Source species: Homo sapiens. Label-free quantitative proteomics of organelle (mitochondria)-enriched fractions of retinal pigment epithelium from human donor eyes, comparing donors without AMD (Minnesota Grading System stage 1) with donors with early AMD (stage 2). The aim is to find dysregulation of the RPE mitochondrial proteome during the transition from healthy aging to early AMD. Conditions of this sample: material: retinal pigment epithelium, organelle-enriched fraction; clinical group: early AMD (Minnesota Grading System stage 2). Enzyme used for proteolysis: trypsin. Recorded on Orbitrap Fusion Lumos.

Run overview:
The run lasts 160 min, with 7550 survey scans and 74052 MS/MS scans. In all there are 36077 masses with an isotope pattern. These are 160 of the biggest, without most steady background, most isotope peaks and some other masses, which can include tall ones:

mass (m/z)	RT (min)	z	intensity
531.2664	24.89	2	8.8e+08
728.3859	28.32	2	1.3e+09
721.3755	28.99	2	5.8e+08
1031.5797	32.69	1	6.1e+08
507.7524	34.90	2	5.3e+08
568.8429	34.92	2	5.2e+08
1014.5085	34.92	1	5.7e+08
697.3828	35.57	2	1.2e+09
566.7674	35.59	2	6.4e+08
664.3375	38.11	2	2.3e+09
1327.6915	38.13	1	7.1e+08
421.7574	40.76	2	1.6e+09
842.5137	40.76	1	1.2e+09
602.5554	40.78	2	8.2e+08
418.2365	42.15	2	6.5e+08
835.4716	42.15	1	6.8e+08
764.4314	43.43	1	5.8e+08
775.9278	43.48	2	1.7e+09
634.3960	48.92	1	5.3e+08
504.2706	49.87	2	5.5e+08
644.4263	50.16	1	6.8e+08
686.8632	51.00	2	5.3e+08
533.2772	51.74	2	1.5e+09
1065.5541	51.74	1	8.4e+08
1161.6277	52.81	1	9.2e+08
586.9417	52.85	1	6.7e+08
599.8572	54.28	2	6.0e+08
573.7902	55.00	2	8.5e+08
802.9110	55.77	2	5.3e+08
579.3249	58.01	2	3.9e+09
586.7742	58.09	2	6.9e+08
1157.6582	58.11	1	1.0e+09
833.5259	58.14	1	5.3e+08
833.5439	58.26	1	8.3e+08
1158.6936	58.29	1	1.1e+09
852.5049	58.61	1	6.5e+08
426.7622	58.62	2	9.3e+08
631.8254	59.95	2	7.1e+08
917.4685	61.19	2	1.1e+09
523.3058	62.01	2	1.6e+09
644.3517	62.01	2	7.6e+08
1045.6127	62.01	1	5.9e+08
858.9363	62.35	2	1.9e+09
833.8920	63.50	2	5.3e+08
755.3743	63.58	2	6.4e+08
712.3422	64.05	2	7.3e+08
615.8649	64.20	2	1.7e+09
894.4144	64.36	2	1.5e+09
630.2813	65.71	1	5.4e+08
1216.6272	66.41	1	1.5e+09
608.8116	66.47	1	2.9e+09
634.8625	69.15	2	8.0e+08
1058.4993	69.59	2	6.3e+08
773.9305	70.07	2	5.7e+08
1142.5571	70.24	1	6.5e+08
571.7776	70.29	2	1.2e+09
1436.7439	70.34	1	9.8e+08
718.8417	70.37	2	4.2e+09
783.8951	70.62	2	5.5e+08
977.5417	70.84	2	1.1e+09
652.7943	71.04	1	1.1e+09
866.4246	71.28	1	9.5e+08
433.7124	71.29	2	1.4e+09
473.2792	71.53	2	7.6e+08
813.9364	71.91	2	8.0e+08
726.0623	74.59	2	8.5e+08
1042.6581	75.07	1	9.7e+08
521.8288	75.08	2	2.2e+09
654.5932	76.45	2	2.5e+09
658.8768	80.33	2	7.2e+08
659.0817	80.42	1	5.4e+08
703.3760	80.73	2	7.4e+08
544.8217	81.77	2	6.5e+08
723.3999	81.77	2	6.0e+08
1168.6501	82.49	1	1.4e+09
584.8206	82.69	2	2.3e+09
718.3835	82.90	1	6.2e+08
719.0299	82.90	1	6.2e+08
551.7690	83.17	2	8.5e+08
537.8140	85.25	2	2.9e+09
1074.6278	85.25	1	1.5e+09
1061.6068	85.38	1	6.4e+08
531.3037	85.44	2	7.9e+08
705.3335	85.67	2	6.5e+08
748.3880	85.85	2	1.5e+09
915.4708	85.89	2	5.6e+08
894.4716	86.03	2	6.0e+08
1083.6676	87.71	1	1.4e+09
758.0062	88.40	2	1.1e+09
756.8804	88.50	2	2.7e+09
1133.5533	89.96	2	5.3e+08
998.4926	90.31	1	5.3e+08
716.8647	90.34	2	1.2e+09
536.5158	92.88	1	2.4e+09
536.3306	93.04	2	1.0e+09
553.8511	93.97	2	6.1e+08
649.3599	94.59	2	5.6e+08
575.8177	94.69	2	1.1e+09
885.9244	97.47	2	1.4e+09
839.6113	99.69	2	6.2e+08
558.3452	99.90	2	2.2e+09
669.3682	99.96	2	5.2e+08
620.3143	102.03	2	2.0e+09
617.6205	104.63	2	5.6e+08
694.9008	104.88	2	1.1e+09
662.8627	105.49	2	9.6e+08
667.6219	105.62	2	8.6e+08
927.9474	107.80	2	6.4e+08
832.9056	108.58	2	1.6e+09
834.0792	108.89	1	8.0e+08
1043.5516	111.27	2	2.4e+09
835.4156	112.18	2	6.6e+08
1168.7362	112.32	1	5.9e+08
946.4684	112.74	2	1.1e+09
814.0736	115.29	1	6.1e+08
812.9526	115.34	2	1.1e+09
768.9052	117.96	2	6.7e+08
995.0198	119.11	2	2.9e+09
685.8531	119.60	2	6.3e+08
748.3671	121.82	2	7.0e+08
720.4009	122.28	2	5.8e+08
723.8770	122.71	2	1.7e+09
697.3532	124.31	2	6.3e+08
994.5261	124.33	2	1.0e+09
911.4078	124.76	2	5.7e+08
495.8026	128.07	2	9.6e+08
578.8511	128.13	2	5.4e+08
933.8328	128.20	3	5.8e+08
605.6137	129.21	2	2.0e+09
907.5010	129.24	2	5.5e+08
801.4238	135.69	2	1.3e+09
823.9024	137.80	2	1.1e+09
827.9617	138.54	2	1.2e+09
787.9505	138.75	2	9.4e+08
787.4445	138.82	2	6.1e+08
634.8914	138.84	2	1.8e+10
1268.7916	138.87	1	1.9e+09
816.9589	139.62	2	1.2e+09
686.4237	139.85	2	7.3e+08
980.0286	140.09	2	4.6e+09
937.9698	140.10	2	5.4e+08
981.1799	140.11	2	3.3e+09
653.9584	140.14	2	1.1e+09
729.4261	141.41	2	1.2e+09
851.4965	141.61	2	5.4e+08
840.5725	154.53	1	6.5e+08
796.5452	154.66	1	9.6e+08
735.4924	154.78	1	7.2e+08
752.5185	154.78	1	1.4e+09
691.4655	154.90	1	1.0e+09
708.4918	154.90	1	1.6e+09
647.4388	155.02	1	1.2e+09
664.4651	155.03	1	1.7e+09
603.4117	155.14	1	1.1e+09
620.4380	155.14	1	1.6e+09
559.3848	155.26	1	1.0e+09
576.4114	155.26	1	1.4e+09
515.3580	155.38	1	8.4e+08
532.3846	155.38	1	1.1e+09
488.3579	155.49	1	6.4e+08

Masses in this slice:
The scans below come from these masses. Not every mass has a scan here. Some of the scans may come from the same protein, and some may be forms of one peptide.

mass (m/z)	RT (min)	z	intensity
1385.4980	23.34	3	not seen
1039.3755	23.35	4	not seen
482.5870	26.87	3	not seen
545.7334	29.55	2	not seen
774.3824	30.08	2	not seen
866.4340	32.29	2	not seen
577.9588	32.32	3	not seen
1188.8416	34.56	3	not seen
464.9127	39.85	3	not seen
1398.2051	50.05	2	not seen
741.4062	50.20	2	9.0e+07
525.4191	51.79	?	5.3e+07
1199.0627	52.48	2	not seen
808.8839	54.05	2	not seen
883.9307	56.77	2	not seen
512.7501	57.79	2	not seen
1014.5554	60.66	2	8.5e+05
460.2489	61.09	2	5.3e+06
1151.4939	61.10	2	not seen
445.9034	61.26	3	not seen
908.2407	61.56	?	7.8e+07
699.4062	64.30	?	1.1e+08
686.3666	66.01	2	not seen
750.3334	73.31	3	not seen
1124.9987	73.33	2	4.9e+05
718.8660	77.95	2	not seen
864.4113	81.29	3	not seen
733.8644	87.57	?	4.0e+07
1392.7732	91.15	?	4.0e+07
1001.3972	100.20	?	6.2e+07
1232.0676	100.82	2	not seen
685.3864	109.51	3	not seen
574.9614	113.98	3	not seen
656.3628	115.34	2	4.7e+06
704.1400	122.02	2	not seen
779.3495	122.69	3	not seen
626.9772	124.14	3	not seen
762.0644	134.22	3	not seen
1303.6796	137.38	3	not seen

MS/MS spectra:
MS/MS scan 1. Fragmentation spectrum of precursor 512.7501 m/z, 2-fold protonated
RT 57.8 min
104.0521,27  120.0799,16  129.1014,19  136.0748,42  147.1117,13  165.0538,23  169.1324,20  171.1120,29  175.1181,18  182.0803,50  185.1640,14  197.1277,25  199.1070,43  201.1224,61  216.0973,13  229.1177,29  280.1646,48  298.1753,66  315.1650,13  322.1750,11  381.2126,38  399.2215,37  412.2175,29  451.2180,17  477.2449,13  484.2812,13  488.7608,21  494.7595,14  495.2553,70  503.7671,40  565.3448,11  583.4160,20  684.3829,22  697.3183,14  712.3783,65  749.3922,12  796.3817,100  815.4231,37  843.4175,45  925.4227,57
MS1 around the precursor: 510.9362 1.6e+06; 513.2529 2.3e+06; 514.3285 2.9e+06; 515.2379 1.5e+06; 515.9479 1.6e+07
Peak assignments: y1 +Y (182.0803), y5 (697.3183), y6 +V (796.3817), y7 +E (925.4227), b2 +VE (229.1177), b4 +VR (484.2812), b6 +PM (712.3783), b7 +M (843.4175), a2 (201.1224), a6 (684.3829), a7 (815.4231), imm M (104.0521), imm Y (136.0748)
Possible sequences: {"VEVRPMMY": "99%"}

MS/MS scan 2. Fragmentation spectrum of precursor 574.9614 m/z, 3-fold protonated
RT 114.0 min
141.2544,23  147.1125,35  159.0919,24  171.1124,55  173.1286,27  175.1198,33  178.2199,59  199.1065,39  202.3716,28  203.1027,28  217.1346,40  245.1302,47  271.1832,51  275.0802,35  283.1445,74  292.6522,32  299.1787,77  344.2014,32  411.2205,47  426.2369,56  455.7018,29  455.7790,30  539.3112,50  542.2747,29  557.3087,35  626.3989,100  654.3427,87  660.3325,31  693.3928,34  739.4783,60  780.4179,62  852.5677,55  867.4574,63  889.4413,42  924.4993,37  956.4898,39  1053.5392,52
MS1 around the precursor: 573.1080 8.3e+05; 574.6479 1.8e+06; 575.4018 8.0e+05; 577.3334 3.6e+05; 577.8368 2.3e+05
Peak assignments: y1 +K (147.1125), y6 (693.3928), y7 +S (780.4179), y8 +S (867.4574), b2 +PT (199.1065), b5 +GGI (426.2369), b6 +I (539.3112), b7 +D (654.3427), a2 (171.1124)
Possible sequences: {"PTGGIIDMASSTFQGIK": "99%"}

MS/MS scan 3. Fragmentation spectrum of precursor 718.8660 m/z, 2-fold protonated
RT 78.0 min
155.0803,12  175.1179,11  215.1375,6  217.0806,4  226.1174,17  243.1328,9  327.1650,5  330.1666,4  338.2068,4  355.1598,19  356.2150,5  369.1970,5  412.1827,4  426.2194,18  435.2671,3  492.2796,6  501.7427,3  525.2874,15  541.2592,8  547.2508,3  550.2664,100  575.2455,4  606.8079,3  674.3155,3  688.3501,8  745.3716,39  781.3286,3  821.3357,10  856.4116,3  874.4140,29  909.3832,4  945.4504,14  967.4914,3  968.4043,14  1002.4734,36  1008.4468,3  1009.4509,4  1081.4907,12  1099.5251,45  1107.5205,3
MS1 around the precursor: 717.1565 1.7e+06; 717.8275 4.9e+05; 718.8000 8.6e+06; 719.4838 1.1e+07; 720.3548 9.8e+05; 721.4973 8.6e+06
Peak assignments: y1 +R (175.1179), y3 +GH (369.1970), y4 +G (426.2194), y5 +V (525.2874), y6 +Y (688.3501), y7 +G (745.3716), y8 +E (874.4140), y9 +A (945.4504), y10 +G (1002.4734), y10++ (501.7427), y11 +P (1099.5251), y11++ (550.2664), y12++ +L (606.8079), b3 +(pyro)-QLL (338.2068), b5 +PG (492.2796), y8-H2O (856.4116), y11-H2O++ (541.2592), internal PG (155.0803), internal PGA (226.1174), internal PGAE (355.1598), internal PGAEG (412.1827), internal PGAEGY (575.2455)
Possible sequences: {"(pyro)-QLLPGAEGYVGGHR": "99%"}

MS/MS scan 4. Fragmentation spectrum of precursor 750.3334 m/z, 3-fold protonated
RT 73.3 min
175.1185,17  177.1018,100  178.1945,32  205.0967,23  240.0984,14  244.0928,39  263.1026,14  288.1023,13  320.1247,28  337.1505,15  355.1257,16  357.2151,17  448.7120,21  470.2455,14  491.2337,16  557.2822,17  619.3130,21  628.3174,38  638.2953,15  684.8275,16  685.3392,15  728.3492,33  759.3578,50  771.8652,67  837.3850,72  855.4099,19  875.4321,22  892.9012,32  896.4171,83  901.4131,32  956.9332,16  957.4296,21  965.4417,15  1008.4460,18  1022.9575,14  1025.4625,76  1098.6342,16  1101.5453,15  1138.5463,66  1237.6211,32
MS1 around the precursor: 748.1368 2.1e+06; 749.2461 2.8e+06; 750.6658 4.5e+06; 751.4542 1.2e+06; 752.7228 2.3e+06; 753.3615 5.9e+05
Peak assignments: y1 +R (175.1185), y4 +HGT (470.2455), y5 +S (557.2822), y6 +A (628.3174), y7 +M (759.3578), y8 +H (896.4171), y8++ (448.7120), y9 +E (1025.4625), y10 +I (1138.5463), y11 +V (1237.6211), y11++ (619.3130), y12++ +M (684.8275), y13++ +S (728.3492), y14++ +S (771.8652), y15++ +M (837.3850), y16++ +Q (901.4131), y17++ +Q (965.4417), y18++ +D (1022.9575), b2 +GF (205.0967), b3 +D (320.1247), y9-NH3 (1008.4460), y16-NH3++ (892.9012), y17-NH3++ (956.9332), a2 (177.1018), internal DQ (244.0928), internal FD (263.1026), y17-NH3++ 13C (957.4296)
Possible sequences: {"GFDQQMSSMVIEHMASHGTR": "99%"}

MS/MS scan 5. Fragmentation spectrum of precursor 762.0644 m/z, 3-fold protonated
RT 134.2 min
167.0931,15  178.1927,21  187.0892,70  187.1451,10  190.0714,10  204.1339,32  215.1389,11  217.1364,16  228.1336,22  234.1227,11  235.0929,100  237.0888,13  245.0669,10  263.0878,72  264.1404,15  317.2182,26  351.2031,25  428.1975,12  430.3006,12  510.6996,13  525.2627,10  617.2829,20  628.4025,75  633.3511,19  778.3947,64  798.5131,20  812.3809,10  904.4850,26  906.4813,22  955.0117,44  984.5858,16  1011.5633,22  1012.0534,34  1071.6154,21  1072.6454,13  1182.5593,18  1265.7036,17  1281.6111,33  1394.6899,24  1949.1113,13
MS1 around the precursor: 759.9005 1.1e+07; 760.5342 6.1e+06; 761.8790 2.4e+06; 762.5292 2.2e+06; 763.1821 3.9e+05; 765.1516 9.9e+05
Peak assignments: y3 +GLK (317.2182), y4 +L (430.3006), y6 +PT (628.4025), y8 +AV (798.5131), y9 +W (984.5858), y10 +S (1071.6154), y11 +H(cam) (1265.7036), y11++ (633.3511), y16++ (904.4850), y17++ +T (955.0117), y18++ +I (1011.5633), b2 +MM (263.0878), a2 (235.0929), internal IT-CO (187.1451), internal IT (215.1389)
Possible sequences: {"MMITSQDVLH(cam)SWAVPTLGLK": "90%"}

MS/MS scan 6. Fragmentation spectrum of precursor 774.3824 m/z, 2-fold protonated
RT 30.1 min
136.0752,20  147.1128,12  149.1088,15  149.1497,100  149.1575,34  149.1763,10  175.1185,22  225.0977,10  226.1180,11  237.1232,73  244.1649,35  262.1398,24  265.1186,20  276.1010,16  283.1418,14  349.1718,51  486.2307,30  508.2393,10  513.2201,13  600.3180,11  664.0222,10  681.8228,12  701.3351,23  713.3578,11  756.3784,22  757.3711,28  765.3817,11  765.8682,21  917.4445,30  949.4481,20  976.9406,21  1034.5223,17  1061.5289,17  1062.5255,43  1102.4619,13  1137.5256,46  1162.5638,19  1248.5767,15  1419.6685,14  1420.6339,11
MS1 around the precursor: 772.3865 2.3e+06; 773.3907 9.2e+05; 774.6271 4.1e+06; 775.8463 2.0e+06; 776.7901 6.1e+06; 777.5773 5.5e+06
Peak assignments: y1 +K (147.1128), y2 +D (262.1398), y3 +S (349.1718), y4 +H (486.2307), y6 +NL (713.3578), y8 +GF (917.4445), y10 +GY (1137.5256), y12++ +PQ (681.8228), y13 +G (1419.6685), b9 (949.4481), b10 +L (1062.5255), b13++ +HSD (701.3351), y11-NH3 (1248.5767), precursor-H2O++ (765.3817), precursor-NH3++ (765.8682), internal HS (225.0977), internal PQ (226.1180), internal GPQ (283.1418), imm Y (136.0752)
Possible sequences: {"KGPQGYGFNLHSDK": "99%"}

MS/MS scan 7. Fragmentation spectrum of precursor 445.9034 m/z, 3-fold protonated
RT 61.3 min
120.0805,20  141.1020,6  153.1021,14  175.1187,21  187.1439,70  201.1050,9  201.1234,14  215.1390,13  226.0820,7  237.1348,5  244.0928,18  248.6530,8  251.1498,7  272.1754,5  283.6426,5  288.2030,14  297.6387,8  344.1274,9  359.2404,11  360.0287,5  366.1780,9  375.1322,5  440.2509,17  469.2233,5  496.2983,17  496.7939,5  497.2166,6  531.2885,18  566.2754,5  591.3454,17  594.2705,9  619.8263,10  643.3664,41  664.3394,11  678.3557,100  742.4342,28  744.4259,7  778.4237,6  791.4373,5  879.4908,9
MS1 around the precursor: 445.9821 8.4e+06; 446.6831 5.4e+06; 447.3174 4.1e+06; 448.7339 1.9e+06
Peak assignments: y1 +R (175.1187), y2 +L (288.2030), y3 +A (359.2404), y4 +H (496.2983), y4++ (248.6530), y5 +F (643.3664), y6 +V (742.4342), y7 +H (879.4908), y7++ (440.2509), y8++ +L (496.7939), y10++ +MD (619.8263), b3 +PMD (344.1274), b5 +LH (594.2705), b5++ (297.6387), a2 (201.1050), a5 (566.2754), internal DLH (366.1780), internal MDLH (497.2166), imm F (120.0805)
Possible sequences: {"PMDLHVFHALR": "99%"}

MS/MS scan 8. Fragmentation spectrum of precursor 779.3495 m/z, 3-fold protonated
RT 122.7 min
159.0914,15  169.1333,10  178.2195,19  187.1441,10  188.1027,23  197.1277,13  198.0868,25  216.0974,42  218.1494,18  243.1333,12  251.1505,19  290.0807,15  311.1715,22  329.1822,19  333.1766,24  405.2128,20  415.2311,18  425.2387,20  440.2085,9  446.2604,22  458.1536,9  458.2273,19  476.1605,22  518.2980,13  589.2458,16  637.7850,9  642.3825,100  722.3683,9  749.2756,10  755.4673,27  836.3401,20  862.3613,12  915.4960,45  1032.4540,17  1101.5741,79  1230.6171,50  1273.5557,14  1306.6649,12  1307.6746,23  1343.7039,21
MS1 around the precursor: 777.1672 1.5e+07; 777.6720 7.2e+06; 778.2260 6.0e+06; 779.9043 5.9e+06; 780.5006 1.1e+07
Peak assignments: y4 (415.2311), y7 +C(cam)TC(cam) (836.3401), y9 +PV (1032.4540), b2 +C(cam)E (290.0807), b3 +W (476.1605), b4 +L (589.2458), b5 +C(cam) (749.2756), b6 +L (862.3613), b3-H2O (458.1536), imm W (159.0914)
Possible sequences: {"C(cam)EWLC(cam)LLSPSGPVC(cam)TC(cam)PNGK with an M+1 precursor": "90%"}

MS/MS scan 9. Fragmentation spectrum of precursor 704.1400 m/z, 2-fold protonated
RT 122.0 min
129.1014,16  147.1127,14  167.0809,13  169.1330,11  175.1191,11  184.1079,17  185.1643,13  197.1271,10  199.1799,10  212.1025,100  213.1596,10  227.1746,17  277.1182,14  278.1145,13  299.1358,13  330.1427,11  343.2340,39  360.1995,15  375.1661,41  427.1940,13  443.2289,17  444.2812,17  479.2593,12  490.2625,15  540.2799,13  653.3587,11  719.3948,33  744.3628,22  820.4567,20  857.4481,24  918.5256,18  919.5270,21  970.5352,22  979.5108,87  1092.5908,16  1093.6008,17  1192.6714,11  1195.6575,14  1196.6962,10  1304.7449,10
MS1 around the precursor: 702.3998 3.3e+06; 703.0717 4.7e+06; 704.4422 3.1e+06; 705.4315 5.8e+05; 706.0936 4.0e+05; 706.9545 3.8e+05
Peak assignments: none
Possible sequences: no peptide assigned

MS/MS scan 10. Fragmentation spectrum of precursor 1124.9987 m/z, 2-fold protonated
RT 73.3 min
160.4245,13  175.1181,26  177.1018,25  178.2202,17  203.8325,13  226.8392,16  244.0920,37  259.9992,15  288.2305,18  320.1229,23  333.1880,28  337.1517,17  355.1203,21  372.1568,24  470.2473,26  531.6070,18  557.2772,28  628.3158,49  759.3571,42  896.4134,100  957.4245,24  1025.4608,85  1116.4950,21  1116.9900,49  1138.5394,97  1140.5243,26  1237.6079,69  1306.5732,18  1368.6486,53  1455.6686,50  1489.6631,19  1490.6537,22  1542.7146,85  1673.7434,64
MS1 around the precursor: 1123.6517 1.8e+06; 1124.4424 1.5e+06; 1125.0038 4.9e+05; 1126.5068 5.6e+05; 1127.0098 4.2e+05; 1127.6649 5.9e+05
Same neutral mass as scan 4, in a different charge state and at about the same time. Recurring here: that scan's y4, y5, y6, y7, y8, y9, y10 and y11.
Peak assignments: y1 +R (175.1181), y3 +GT (333.1880), y4 +H (470.2473), y5 +S (557.2772), y6 +A (628.3158), y7 +M (759.3571), y8 +H (896.4134), y9 +E (1025.4608), y10 +I (1138.5394), y11 +V (1237.6079), y12 +M (1368.6486), y13 +S (1455.6686), y14 +S (1542.7146), y15 +M (1673.7434), b3 +GFD (320.1229), b13 (1490.6537), a2 (177.1018), precursor-NH3++ (1116.4950), internal DQ (244.0920), precursor-NH3++ 13C (1116.9900)
Possible sequences: {"GFDQQMSSMVIEHMASHGTR": "99%"}

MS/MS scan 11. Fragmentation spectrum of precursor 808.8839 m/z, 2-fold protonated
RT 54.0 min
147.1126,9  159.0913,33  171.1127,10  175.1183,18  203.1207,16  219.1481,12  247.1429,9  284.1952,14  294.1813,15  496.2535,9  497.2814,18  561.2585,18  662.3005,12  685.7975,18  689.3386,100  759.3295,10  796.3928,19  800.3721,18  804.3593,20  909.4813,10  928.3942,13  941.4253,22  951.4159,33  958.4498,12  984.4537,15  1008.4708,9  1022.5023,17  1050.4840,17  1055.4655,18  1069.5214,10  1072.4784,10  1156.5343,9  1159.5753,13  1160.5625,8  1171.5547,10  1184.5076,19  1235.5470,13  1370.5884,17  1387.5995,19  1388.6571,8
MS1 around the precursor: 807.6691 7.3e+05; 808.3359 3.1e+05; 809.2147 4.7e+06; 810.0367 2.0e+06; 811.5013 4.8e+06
Peak assignments: y1 +K (147.1126), y2 +F (294.1813), y4 +MA (496.2535), y8 (1022.5023), y9 +H (1159.5753), y12 +GTA (1388.6571), b9 (984.4537), b10++ +H (561.2585), b12++ +MA (662.3005), b11-NH3 (1235.5470), precursor-NH3++ (800.3721)
Possible sequences: {"NNGTAHFLEHMAFK": "99%"}
Looks chimeric with: VFWENHDPTQGMR [z=2] - y1 (175.1183), b2 (247.1429), y6 (689.3386), b7 (928.3942), y8 (941.4253), y9 (1055.4655), y10 (1184.5076), y11 (1370.5884)

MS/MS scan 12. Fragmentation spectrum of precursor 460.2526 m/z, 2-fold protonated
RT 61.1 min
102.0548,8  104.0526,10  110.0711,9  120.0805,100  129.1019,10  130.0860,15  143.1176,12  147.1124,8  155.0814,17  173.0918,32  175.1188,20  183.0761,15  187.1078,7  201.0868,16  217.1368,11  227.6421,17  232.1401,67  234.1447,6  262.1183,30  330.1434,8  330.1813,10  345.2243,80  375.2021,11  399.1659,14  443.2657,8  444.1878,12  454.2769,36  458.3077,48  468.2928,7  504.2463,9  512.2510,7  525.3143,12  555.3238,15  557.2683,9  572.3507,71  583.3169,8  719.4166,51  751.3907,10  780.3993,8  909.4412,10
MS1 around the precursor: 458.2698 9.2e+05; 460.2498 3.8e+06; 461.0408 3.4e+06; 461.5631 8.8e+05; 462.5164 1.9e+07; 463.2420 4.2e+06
Peak assignments: y1 +R (175.1188), y2 +G (232.1401), y3 +I (345.2243), y4 +I (458.3077), y5 +N (572.3507), y6 +F (719.4166), b2 +EA (201.0868), y5-NH3 (555.3238), b2-H2O (183.0761), b3-H2O (330.1434), b4-H2O (444.1878), b5-H2O (557.2683), a1 (102.0548), a2 (173.0918), internal FN (262.1183), internal FNI (375.2021), imm F (120.0805)
Possible sequences: {"EAFNIIGR": "99%"}

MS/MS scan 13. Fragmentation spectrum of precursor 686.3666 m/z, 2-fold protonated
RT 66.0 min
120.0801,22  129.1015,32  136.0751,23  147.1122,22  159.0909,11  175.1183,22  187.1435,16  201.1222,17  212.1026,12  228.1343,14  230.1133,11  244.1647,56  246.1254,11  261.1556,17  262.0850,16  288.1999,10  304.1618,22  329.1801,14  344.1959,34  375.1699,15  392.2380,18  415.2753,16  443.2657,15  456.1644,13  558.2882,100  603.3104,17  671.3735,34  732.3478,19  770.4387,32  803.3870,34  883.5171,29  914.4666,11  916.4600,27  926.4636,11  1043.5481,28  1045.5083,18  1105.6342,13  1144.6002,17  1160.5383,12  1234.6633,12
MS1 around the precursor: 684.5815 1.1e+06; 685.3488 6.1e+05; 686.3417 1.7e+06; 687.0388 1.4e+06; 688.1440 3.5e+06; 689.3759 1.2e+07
Peak assignments: y1 +K (147.1122), y2 +N (261.1556), y5 +PAE (558.2882), y6 +L (671.3735), y7 +V (770.4387), y8 +I (883.5171), y9 +C(cam) (1043.5481), y10 +T (1144.6002), b3 +AGV (228.1343), b4 +T (329.1801), y1-H2O (129.1015), internal TC(cam)I (375.1699)
Possible sequences: {"AGVTC(cam)IVLPAENK": "99%"}
Looks chimeric with: NPDELAEALDER [z=2] - y1 (175.1183), b2 (212.1026), y2 (304.1618), y5 (603.3104), y6 (732.3478), y7 (803.3870), y9 (1045.5083), y10 (1160.5383)

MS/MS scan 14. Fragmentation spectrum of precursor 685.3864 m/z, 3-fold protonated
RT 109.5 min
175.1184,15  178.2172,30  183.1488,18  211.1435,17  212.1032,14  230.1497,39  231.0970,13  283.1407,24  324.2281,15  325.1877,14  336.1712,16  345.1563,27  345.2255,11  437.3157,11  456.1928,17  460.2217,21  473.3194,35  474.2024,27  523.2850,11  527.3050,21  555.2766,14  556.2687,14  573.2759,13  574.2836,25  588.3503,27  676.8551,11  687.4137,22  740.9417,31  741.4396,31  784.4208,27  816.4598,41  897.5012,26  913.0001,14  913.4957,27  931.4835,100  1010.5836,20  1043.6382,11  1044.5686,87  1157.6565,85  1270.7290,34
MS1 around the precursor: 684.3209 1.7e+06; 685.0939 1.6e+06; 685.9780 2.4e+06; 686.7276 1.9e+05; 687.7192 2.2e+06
Peak assignments: y1 +R (175.1184), y3 +IG (345.2255), y4 +K (473.3194), y5 +D (588.3503), y6 +V (687.4137), y7 +E (816.4598), y8 +D (931.4835), y9 +I (1044.5686), y10 +L (1157.6565), y11 +I (1270.7290), y13++ +PL (740.9417), y16++ +TEN (913.0001), b2 +TK (230.1497), b5 +TEN (574.2836), b6++ +P (336.1712), b7 +L (784.4208), b8 +I (897.5012), b9 +L (1010.5836), b5-H2O (556.2687), internal PL-CO (183.1488), internal PL (211.1435), internal NP (212.1032), internal TE (231.0970), internal PLI (324.2281), internal NPL (325.1877), y13++ 13C (741.4396), y16++ 13C (913.4957)
Possible sequences: {"TKTENPLILIDEVDKIGR": "99%"}

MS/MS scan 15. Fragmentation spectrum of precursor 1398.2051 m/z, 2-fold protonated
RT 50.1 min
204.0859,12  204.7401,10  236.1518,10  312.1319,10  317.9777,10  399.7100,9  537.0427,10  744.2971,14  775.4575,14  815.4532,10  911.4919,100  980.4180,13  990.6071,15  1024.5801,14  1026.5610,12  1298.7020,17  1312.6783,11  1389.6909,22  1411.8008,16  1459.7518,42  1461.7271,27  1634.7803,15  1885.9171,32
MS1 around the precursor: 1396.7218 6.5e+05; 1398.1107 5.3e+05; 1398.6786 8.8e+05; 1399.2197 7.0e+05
Peak assignments: y8 (911.4919), y9 +L (1024.5801), y11 +HH (1298.7020), y12 +L (1411.8008), y17++ (1026.5610), b7 (744.2971), b9 +HV (980.4180), b14 (1634.7803), precursor-NH3++ (1389.6909)
Possible sequences: {"GC(cam)GPEKDHVYLQLHHLPPEQLATR": "90%"}

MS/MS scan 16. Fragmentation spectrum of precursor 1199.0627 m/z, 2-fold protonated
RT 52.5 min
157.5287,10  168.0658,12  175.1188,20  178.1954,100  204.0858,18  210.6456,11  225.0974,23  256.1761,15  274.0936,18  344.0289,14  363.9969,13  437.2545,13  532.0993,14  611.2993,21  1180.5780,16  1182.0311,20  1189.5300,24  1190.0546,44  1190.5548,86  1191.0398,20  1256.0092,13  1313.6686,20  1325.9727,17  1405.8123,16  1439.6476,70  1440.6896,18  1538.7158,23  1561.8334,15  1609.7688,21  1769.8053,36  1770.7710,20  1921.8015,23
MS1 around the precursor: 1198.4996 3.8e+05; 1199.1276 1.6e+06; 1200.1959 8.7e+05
Peak assignments: y1 +R (175.1188), y4 +C(cam)LY (611.2993), y12 (1439.6476), y13 +V (1538.7158), y14 +A (1609.7688), y15 +C(cam) (1769.8053), precursor-H2O++ (1190.0546), precursor-NH3++ (1190.5548)
Possible sequences: {"QKGTNVC(cam)AVANGGC(cam)QQLC(cam)LYR": "90%"}

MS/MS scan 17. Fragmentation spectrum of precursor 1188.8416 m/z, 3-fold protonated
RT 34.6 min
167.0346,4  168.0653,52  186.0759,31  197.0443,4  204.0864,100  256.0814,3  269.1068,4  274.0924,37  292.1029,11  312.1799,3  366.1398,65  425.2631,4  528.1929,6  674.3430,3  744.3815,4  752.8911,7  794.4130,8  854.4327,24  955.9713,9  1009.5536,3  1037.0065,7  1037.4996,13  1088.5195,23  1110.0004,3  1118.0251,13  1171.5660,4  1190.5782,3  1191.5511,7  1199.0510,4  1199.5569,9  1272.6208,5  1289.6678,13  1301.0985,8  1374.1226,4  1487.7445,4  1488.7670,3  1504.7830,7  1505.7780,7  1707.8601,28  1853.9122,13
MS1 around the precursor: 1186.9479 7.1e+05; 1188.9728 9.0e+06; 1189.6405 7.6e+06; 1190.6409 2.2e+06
Peak assignments: y2 +HR (312.1799), y3 +L (425.2631), y9 (1009.5536), b2 +MH (269.1068), oxonium HexNAc-2H2O (168.0653), oxonium HexNAc-H2O (186.0759), oxonium HexNAc (204.0864), oxonium NeuAc-H2O (274.0924), oxonium NeuAc (292.1029), oxonium HexHexNAc (366.1398), oxonium Hex2HexNAc (528.1929), Y0++ (752.8911), Y1++ (854.4327), Y2++ (955.9713), Y3++ (1037.0065), Y4++ (1118.0251), Y5++ (1199.0510), Y0 (1504.7830), Y1 (1707.8601), Y1+Fuc (1853.9122), Y3++ 13C (1037.4996), Y5++ 13C (1199.5569), Y0 13C (1505.7780)
Possible sequences: {"MHLN(HexNAc4Hex5Fuc1NeuAc1)GSNVQVLHR": "90%"}

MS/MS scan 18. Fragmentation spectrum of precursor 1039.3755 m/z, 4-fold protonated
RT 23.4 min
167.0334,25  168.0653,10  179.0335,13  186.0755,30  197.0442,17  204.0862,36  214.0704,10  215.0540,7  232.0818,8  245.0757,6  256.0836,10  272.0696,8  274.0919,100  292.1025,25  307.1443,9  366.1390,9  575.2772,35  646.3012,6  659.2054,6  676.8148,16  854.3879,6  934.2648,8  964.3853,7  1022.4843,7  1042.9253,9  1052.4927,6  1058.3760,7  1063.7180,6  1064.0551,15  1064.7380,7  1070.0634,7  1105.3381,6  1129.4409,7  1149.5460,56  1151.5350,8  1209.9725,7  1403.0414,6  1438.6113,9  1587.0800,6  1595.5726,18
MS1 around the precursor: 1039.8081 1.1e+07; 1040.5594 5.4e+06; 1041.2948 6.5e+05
Peak assignments: none
Possible sequences: unknown

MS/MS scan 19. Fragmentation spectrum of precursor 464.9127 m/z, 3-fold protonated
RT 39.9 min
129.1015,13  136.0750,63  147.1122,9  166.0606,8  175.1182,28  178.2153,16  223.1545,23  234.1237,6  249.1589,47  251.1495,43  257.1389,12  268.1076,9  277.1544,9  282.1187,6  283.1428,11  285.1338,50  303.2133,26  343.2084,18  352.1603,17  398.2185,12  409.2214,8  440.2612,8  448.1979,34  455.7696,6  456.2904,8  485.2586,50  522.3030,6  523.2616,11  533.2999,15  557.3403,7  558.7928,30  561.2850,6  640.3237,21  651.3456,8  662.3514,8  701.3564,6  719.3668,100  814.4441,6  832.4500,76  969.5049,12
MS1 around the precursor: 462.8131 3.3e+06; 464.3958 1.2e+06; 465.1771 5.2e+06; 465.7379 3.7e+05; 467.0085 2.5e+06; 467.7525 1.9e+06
Peak assignments: y1 +K (147.1122), y7 (832.4500), b4 (561.2850), y1-H2O (129.1015), y6-H2O++ (343.2084), y7-H2O (814.4441)
Possible sequences: {"FWINERTGEIK": "60%", "none of these": "40%"}

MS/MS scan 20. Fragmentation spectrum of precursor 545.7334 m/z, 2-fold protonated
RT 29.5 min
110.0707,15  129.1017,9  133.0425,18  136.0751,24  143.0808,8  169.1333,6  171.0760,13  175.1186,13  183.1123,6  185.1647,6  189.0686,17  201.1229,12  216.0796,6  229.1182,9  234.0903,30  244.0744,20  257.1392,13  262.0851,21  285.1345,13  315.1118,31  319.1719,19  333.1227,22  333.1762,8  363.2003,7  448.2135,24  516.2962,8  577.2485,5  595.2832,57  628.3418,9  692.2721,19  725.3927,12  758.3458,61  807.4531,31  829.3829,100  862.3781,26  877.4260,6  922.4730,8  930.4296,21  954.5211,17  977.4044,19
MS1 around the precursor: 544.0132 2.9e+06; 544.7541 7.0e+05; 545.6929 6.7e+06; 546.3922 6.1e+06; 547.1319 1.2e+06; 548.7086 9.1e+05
Peak assignments: y1 +R (175.1186), y3 +GS (319.1719), y4 +E (448.2135), y5 +F (595.2832), y6 +Y (758.3458), y7 +A (829.3829), y8 +T (930.4296), b2 +C(cam)T (262.0851), b3 +A (333.1227), b2-H2O (244.0744), b3-H2O (315.1118), a1 (133.0425), a2 (234.0903), imm Y (136.0751)
Possible sequences: {"C(cam)TAYFEGSR": "99%"}

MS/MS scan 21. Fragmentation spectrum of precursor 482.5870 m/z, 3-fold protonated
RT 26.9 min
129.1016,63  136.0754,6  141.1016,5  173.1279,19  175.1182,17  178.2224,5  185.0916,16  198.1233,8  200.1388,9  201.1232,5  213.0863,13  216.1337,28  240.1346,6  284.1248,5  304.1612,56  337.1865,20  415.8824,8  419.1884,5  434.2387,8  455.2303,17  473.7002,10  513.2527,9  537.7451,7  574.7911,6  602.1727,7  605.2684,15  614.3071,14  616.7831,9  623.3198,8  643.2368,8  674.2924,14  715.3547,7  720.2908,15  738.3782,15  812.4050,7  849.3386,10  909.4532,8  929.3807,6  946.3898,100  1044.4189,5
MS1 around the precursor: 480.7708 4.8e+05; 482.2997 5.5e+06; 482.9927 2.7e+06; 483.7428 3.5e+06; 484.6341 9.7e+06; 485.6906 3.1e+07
Peak assignments: y4 (513.2527), y6 +TT (715.3547), y7 +P (812.4050), y8 +P (909.4532), y8++ (455.2303), y11++ +PAA (574.7911), y12++ +P (623.3198), y12+++ (415.8824), b2 +SL (201.1232), a2 (173.1279)
Possible sequences: {"SLPPAAPPTTSNRH": "98%"}

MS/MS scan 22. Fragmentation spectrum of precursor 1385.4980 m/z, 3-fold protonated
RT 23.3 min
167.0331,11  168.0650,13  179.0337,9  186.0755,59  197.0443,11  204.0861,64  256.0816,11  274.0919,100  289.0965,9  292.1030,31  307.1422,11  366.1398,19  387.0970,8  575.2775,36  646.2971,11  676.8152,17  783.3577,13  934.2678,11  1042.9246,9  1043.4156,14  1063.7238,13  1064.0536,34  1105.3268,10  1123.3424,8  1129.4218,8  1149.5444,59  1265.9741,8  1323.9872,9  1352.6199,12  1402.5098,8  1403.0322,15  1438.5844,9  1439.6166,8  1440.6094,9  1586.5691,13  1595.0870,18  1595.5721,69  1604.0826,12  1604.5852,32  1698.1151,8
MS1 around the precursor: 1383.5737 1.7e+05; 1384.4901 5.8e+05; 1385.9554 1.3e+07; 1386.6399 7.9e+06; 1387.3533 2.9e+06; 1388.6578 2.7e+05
Peak assignments: none
Possible sequences: none found

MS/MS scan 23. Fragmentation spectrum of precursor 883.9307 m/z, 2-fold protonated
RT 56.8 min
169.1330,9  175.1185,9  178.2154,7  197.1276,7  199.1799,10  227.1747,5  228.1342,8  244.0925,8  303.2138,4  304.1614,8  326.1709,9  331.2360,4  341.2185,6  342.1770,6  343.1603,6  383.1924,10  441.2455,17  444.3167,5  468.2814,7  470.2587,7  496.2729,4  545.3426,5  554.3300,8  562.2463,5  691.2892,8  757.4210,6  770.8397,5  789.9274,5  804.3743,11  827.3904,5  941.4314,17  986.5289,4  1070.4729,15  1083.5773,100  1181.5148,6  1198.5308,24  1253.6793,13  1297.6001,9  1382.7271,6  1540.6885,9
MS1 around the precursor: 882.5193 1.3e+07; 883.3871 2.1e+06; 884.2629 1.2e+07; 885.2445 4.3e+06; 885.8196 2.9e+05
Peak assignments: y1 +R (175.1185), y2 +E (304.1614), y4 +EE (562.2463), y5 +E (691.2892), y6 +L (804.3743), y7 +H (941.4314), y8 +E (1070.4729), y9 +Q (1198.5308), y10 +V (1297.6001), y12 +NE (1540.6885), y12++ (770.8397), y13++ +L (827.3904), b2 +LL (227.1747), b3 +N (341.2185), b4 +E (470.2587), y9-NH3 (1181.5148), a2 (199.1799), internal NEV (343.1603)
Possible sequences: {"LLNEVQEHLEEEER": "99%"}
Looks chimeric with: TSPVEGLPGTAPDLEKR [z=2] - y2 (303.2138), y4 (545.3426), y6 (757.4210), y9 (986.5289), y10 (1083.5773), y12 (1253.6793), y13 (1382.7271)

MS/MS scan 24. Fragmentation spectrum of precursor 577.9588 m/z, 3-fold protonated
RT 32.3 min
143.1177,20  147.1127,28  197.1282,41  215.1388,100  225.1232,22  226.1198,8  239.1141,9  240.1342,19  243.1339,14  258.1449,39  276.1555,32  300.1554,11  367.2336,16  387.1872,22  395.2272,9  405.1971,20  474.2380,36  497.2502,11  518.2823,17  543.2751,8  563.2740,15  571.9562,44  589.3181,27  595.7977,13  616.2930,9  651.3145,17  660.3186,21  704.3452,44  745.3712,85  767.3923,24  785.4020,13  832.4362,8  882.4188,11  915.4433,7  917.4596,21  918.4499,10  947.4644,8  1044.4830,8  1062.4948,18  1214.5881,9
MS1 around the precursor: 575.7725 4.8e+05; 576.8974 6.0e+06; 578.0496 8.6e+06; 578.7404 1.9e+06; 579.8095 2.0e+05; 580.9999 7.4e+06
Peak assignments: y1 +K (147.1127), y2 +E (276.1555), y3 +E (405.1971), y4 +I (518.2823), y5 +A (589.3181), y6 +D (704.3452), y7 +K (832.4362), y8 +D (947.4644), y8++ (474.2380), y9 +D (1062.4948), y10++ +K (595.7977), y11++ +E (660.3186), y13++ +GL (745.3712), y13+++ (497.2502), b2 +EL (243.1339), b3 +G (300.1554), b7 (785.4020), b11 (1214.5881), y2-H2O (258.1449), y3-H2O (387.1872), y9-H2O (1044.4830), y11-H2O++ (651.3145), b2-H2O (225.1232), b4-H2O (395.2272), b7-H2O (767.3923), b8-H2O (882.4188), b10-H2O++ (563.2740), a2 (215.1388), precursor-H2O+++ (571.9562)
Possible sequences: {"ELGLEKDDKDAIEEK": "99%"}

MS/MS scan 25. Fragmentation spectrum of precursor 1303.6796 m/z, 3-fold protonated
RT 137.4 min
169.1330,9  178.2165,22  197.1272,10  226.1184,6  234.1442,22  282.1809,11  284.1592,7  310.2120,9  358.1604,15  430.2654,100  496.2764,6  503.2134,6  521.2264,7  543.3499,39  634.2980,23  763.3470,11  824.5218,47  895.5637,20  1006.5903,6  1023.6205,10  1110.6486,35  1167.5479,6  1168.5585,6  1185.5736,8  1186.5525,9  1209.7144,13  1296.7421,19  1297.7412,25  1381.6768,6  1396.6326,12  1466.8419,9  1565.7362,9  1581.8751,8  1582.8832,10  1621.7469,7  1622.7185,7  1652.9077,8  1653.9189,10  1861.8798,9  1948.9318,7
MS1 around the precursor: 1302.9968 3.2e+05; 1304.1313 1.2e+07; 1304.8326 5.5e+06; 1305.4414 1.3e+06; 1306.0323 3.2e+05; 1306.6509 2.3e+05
Peak assignments: y2 +SK (234.1442), y4 +PV (430.2654), y5 +L (543.3499), y8 +PAI (824.5218), y9 +A (895.5637), y10 +Q (1023.6205), y11 +S (1110.6486), y12 +V (1209.7144), y13 +S (1296.7421), y15 +GL (1466.8419), y16 +D (1581.8751), y17 +A (1652.9077), b3 +EDL (358.1604), b4 +Y (521.2264), b5 +L (634.2980), b6 +E (763.3470), b12 (1396.6326), b15 +PAG (1621.7469), y10-NH3 (1006.5903), b4-H2O (503.2134), internal PV-CO (169.1330), internal PV (197.1272), internal PQ (226.1184), internal PAI (282.1809), internal SPV (284.1592), internal PVL (310.2120), internal PVLAD (496.2764), y13 13C (1297.7412), y16 13C (1582.8832), y17 13C (1653.9189)
Possible sequences: {"EDLYLEPQVGHDPAGPAASPVLADGLSVSQAPAILPVSK": "90%"}

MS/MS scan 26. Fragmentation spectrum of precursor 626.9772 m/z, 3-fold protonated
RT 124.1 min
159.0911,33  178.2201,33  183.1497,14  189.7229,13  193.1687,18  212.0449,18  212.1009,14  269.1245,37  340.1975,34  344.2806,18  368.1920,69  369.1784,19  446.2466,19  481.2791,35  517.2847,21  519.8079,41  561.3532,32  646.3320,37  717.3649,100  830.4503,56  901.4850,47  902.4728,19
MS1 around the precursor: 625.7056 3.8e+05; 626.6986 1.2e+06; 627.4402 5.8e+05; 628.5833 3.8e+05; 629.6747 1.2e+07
Peak assignments: y3 +WAR(me) (446.2466), y4 +A (517.2847), y5 +E (646.3320), y6 +A (717.3649), y7 +I (830.4503), y8 +A (901.4850), imm W (159.0911)
Possible sequences: {"AVC(cam)MLSNTTAIAEAWAR(me)": "40%", "none of these": "60%"}

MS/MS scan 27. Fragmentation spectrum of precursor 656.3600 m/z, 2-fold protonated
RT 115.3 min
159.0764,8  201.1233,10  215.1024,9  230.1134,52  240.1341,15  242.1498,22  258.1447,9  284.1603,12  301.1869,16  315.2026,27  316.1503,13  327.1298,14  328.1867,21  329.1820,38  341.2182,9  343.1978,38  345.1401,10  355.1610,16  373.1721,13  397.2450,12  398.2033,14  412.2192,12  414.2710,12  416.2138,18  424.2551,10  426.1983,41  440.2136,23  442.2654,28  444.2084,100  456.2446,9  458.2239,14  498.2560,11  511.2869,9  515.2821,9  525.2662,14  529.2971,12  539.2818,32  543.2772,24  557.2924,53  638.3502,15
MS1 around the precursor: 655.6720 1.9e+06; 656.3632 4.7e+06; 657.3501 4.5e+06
Peak assignments: none
Possible sequences: not identified

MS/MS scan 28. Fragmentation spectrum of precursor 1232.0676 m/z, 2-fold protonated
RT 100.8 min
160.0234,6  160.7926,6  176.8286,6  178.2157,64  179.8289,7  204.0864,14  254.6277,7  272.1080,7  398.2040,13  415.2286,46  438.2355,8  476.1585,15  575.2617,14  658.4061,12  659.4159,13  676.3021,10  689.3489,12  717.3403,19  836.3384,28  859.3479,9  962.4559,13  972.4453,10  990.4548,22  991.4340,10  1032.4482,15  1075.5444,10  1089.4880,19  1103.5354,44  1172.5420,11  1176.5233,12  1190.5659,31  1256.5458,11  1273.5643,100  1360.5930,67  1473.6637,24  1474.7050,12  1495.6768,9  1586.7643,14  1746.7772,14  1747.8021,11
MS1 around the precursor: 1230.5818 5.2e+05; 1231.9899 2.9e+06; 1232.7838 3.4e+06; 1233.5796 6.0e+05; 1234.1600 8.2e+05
Peak assignments: y4 (415.2286), y5 +C(cam) (575.2617), y6 +T (676.3021), y7 +C(cam) (836.3384), y9 +PV (1032.4482), y10 +G (1089.4880), y11 +S (1176.5233), y12 +P (1273.5643), y13 +S (1360.5930), y14 +L (1473.6637), y15 +L (1586.7643), y16 +C(cam) (1746.7772), b5 (717.3403), b7 +C(cam)L (990.4548), b8 +L (1103.5354), b9 +S (1190.5659), y4-NH3 (398.2040), y12-NH3 (1256.5458), b2-NH3 (272.1080), b6-H2O (859.3479), b7-H2O (972.4453), b9-H2O (1172.5420), a7 (962.4559), a8 (1075.5444), internal PSGPV (438.2355), internal C(cam)EW (476.1585)
Possible sequences: {"KC(cam)EWLC(cam)LLSPSGPVC(cam)TC(cam)PNGK": "99%"}

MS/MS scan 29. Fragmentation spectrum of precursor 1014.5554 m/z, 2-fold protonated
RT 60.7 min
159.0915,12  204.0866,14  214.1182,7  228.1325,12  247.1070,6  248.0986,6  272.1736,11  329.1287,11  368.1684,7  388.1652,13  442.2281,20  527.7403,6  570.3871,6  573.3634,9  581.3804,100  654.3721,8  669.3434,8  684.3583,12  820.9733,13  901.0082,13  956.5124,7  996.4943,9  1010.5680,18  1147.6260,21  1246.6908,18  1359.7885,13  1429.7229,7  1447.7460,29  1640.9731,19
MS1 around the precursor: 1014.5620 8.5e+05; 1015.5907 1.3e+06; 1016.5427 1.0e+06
Peak assignments: y2 +PR (272.1736), y5 +PLV (581.3804), y9 (1010.5680), y10 +H (1147.6260), y11 +V (1246.6908), y12 +I (1359.7885), y15 +PAL (1640.9731), y15++ (820.9733), y16++ +C(cam) (901.0082), b2 +VQ (228.1325), b3 +C(cam) (388.1652), b6 +PAL (669.3434), b13 (1447.7460), y17-NH3++ (956.5124), b13-H2O (1429.7229), internal C(cam)PA (329.1287)
Possible sequences: {"VQC(cam)PALIVHGEKDPLVPR": "90%"}

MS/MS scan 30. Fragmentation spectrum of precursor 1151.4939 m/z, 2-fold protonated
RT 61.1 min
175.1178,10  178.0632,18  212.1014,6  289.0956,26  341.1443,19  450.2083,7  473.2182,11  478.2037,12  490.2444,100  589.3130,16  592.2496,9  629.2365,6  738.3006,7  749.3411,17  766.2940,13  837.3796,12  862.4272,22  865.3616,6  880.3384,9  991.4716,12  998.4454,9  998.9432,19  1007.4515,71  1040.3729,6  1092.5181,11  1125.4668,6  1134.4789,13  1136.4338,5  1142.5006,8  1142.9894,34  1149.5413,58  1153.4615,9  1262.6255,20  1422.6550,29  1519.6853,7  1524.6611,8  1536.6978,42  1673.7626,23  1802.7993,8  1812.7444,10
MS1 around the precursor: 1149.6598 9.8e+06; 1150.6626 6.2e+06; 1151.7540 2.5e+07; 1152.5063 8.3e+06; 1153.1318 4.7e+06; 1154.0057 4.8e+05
Peak assignments: y1 +R (175.1178), y4 +PMS (490.2444), y5 +V (589.3130), y6 +C(cam) (749.3411), y7 +L (862.4272), y8 +E (991.4716), y9 +T (1092.5181), y10 +G (1149.5413), y11 +L (1262.6255), y12 +C(cam) (1422.6550), y13 +N (1536.6978), y14 +H (1673.7626), y14++ (837.3796), y15 +E (1802.7993), y17++ +PN (1007.4515), b2 +C(cam)Q (289.0956), b5 +PNE (629.2365), b6 +H (766.2940), b7 +N (880.3384), b8 +C(cam) (1040.3729), b9 +L (1153.4615), b15 (1812.7444), y4-NH3 (473.2182), y17-H2O++ (998.4454), y17-NH3++ (998.9432), b9-NH3 (1136.4338), a6 (738.3006), precursor-H2O++ (1142.5006), precursor-NH3++ (1142.9894), internal PN (212.1014), internal PNE (341.1443), internal PNEH (478.2037), internal PNEHN (592.2496)
Possible sequences: {"C(cam)QPNEHNC(cam)LGTELC(cam)VPMSR": "99%"}

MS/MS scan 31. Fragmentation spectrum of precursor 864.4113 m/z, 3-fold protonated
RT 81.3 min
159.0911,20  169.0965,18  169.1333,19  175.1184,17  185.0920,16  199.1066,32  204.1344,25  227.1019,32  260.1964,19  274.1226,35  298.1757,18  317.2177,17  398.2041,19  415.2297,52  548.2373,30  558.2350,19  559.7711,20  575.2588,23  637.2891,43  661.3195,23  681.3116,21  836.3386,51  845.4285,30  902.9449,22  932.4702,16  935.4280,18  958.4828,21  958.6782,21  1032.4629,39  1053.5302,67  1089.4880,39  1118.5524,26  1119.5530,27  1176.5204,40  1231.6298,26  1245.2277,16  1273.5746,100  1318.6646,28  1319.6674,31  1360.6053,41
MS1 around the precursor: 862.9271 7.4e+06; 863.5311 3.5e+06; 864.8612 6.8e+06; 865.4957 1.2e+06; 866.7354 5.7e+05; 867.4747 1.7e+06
Compared with scan 28, this peptide measures about 128.09 Da heavier. Recurring here: scan 28's y4, y5, y7, y9, y10, y11, y12 and y13. Shifted by that mass: scan 28's b5 to 845.4285 (b6 here), b7 to 1118.5524 (b8 here), b8 to 1231.6298 (b9 here), b9 to 1318.6646 (b10 here).
Peak assignments: y2 +GK (204.1344), y4 +PN (415.2297), y5 +C(cam) (575.2588), y7 +C(cam)T (836.3386), y9 +PV (1032.4629), y10 +G (1089.4880), y11 +S (1176.5204), y12 +P (1273.5746), y12++ (637.2891), y13 +S (1360.6053), b6 (845.4285), b8 +C(cam)L (1118.5524), b8++ (559.7711), b9 +L (1231.6298), b10 +S (1318.6646), b16++ (958.4828), y4-NH3 (398.2041), y5-NH3 (558.2350), internal SP (185.0920), internal LC(cam) (274.1226), internal LSP (298.1757), imm W (159.0911), b8 13C (1119.5530), b10 13C (1319.6674)
Possible sequences: {"KKC(cam)EWLC(cam)LLSPSGPVC(cam)TC(cam)PNGK": "99%"}

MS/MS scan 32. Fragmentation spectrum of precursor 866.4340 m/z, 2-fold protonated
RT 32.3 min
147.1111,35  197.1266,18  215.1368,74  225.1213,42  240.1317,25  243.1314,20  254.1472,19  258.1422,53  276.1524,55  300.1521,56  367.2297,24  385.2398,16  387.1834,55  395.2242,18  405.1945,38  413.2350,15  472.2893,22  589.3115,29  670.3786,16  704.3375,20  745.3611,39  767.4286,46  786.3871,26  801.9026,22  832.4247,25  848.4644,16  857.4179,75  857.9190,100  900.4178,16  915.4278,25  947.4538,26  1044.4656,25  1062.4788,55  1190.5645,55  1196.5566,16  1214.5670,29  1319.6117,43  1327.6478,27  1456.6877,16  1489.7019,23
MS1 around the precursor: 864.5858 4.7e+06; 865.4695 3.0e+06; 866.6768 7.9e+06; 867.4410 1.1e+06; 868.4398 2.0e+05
Same neutral mass as scan 24, at another charge and at about the same time. Recurring here: scan 24's y2, y3, y5, y6, y7, y8, y9 and y13++.
Peak assignments: y1 +K (147.1111), y2 +E (276.1524), y3 +E (405.1945), y5 +AI (589.3115), y6 +D (704.3375), y7 +K (832.4247), y8 +D (947.4538), y9 +D (1062.4788), y10 +K (1190.5645), y11 +E (1319.6117), y13 +GL (1489.7019), y13++ (745.3611), y14++ +L (801.9026), b2 +EL (243.1314), b3 +G (300.1521), b4 +L (413.2350), b6 +EK (670.3786), b8 +DD (900.4178), b11 +KDA (1214.5670), b12 +I (1327.6478), b13 +E (1456.6877), y2-H2O (258.1422), y3-H2O (387.1834), y9-H2O (1044.4656), b2-H2O (225.1213), b4-H2O (395.2242), b11-H2O (1196.5566), a2 (215.1368), a4 (385.2398), precursor-H2O++ (857.4179), precursor-NH3++ (857.9190)
Possible sequences: {"ELGLEKDDKDAIEEK": "99%"}

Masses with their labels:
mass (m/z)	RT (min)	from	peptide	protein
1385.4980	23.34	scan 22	unknown	-
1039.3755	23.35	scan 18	unknown	-
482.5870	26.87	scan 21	SLPPAAPPTTSNRH	LRP1
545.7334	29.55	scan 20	C(cam)TAYFEGSR	LRP1
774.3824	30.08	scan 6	KGPQGYGFNLHSDK	NHERF2
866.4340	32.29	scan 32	ELGLEKDDKDAIEEK	LONP1
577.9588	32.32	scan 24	ELGLEKDDKDAIEEK	LONP1
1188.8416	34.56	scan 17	MHLN(HexNAc4Hex5Fuc1NeuAc1)GSNVQVLHR	LRP1
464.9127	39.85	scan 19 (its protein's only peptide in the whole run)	FWINERTGEIK (uncertain)	PCDHA10, if the peptide is right (rests on one peptide)
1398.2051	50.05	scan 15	GC(cam)GPEKDHVYLQLHHLPPEQLATR	SDHA
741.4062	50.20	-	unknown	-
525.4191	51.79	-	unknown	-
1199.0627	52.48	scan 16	QKGTNVC(cam)AVANGGC(cam)QQLC(cam)LYR	LRP1
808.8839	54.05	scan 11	NNGTAHFLEHMAFK	PMPCB
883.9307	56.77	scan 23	LLNEVQEHLEEEER	CLUL1
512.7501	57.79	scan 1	VEVRPMMY	DLST
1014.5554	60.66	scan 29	VQC(cam)PALIVHGEKDPLVPR	BPHL
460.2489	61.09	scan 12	EAFNIIGR	PIGS
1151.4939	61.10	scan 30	C(cam)QPNEHNC(cam)LGTELC(cam)VPMSR	LRP1
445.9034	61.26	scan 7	PMDLHVFHALR	LRP1
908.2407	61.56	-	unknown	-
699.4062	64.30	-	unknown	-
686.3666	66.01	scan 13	AGVTC(cam)IVLPAENK	LONP1
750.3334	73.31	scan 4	GFDQQMSSMVIEHMASHGTR	TXNRD2
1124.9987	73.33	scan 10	GFDQQMSSMVIEHMASHGTR	TXNRD2
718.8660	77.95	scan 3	(pyro)-QLLPGAEGYVGGHR	TEX2
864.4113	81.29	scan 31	KKC(cam)EWLC(cam)LLSPSGPVC(cam)TC(cam)PNGK	LRP1
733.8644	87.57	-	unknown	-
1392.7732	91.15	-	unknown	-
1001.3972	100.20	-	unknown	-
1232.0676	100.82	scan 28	KC(cam)EWLC(cam)LLSPSGPVC(cam)TC(cam)PNGK	LRP1
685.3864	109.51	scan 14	TKTENPLILIDEVDKIGR	LONP1
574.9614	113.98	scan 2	PTGGIIDMASSTFQGIK	VPS13A
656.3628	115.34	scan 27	unknown	-
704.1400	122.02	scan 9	unknown	-
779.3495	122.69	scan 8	C(cam)EWLC(cam)LLSPSGPVC(cam)TC(cam)PNGK with an M+1 precursor	LRP1
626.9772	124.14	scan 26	AVC(cam)MLSNTTAIAEAWAR(me) (only a guess)	TUBA1B (or a close relative), if the peptide is right
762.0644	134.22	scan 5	MMITSQDVLH(cam)SWAVPTLGLK	MT-CO2
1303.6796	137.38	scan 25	EDLYLEPQVGHDPAGPAASPVLADGLSVSQAPAILPVSK	TEX2

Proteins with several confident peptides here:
- Scans 3 and 25: 2 peptides of Testis-expressed protein 2 (TEX2, Q8IWB9). These scans cover residues 73-111 and 970-983 of its 1127 residues.
- Scans 7, 8, 16, 17, 20, 21, 28, 30 and 31: 9 peptides of Prolow-density lipoprotein receptor-related protein 1 (LRP1, Q07954). These scans cover residues 72-90, 2153-2173, 3086-3098, 3275-3285, 3928-3941, 4154-4175 and 4330-4338 of its 4544 residues.
- Scans 13, 14, 24 and 32: 3 peptides of Lon protease homolog, mitochondrial (LONP1, P36776). These scans cover residues 406-420, 580-597 and 905-917 of its 959 residues.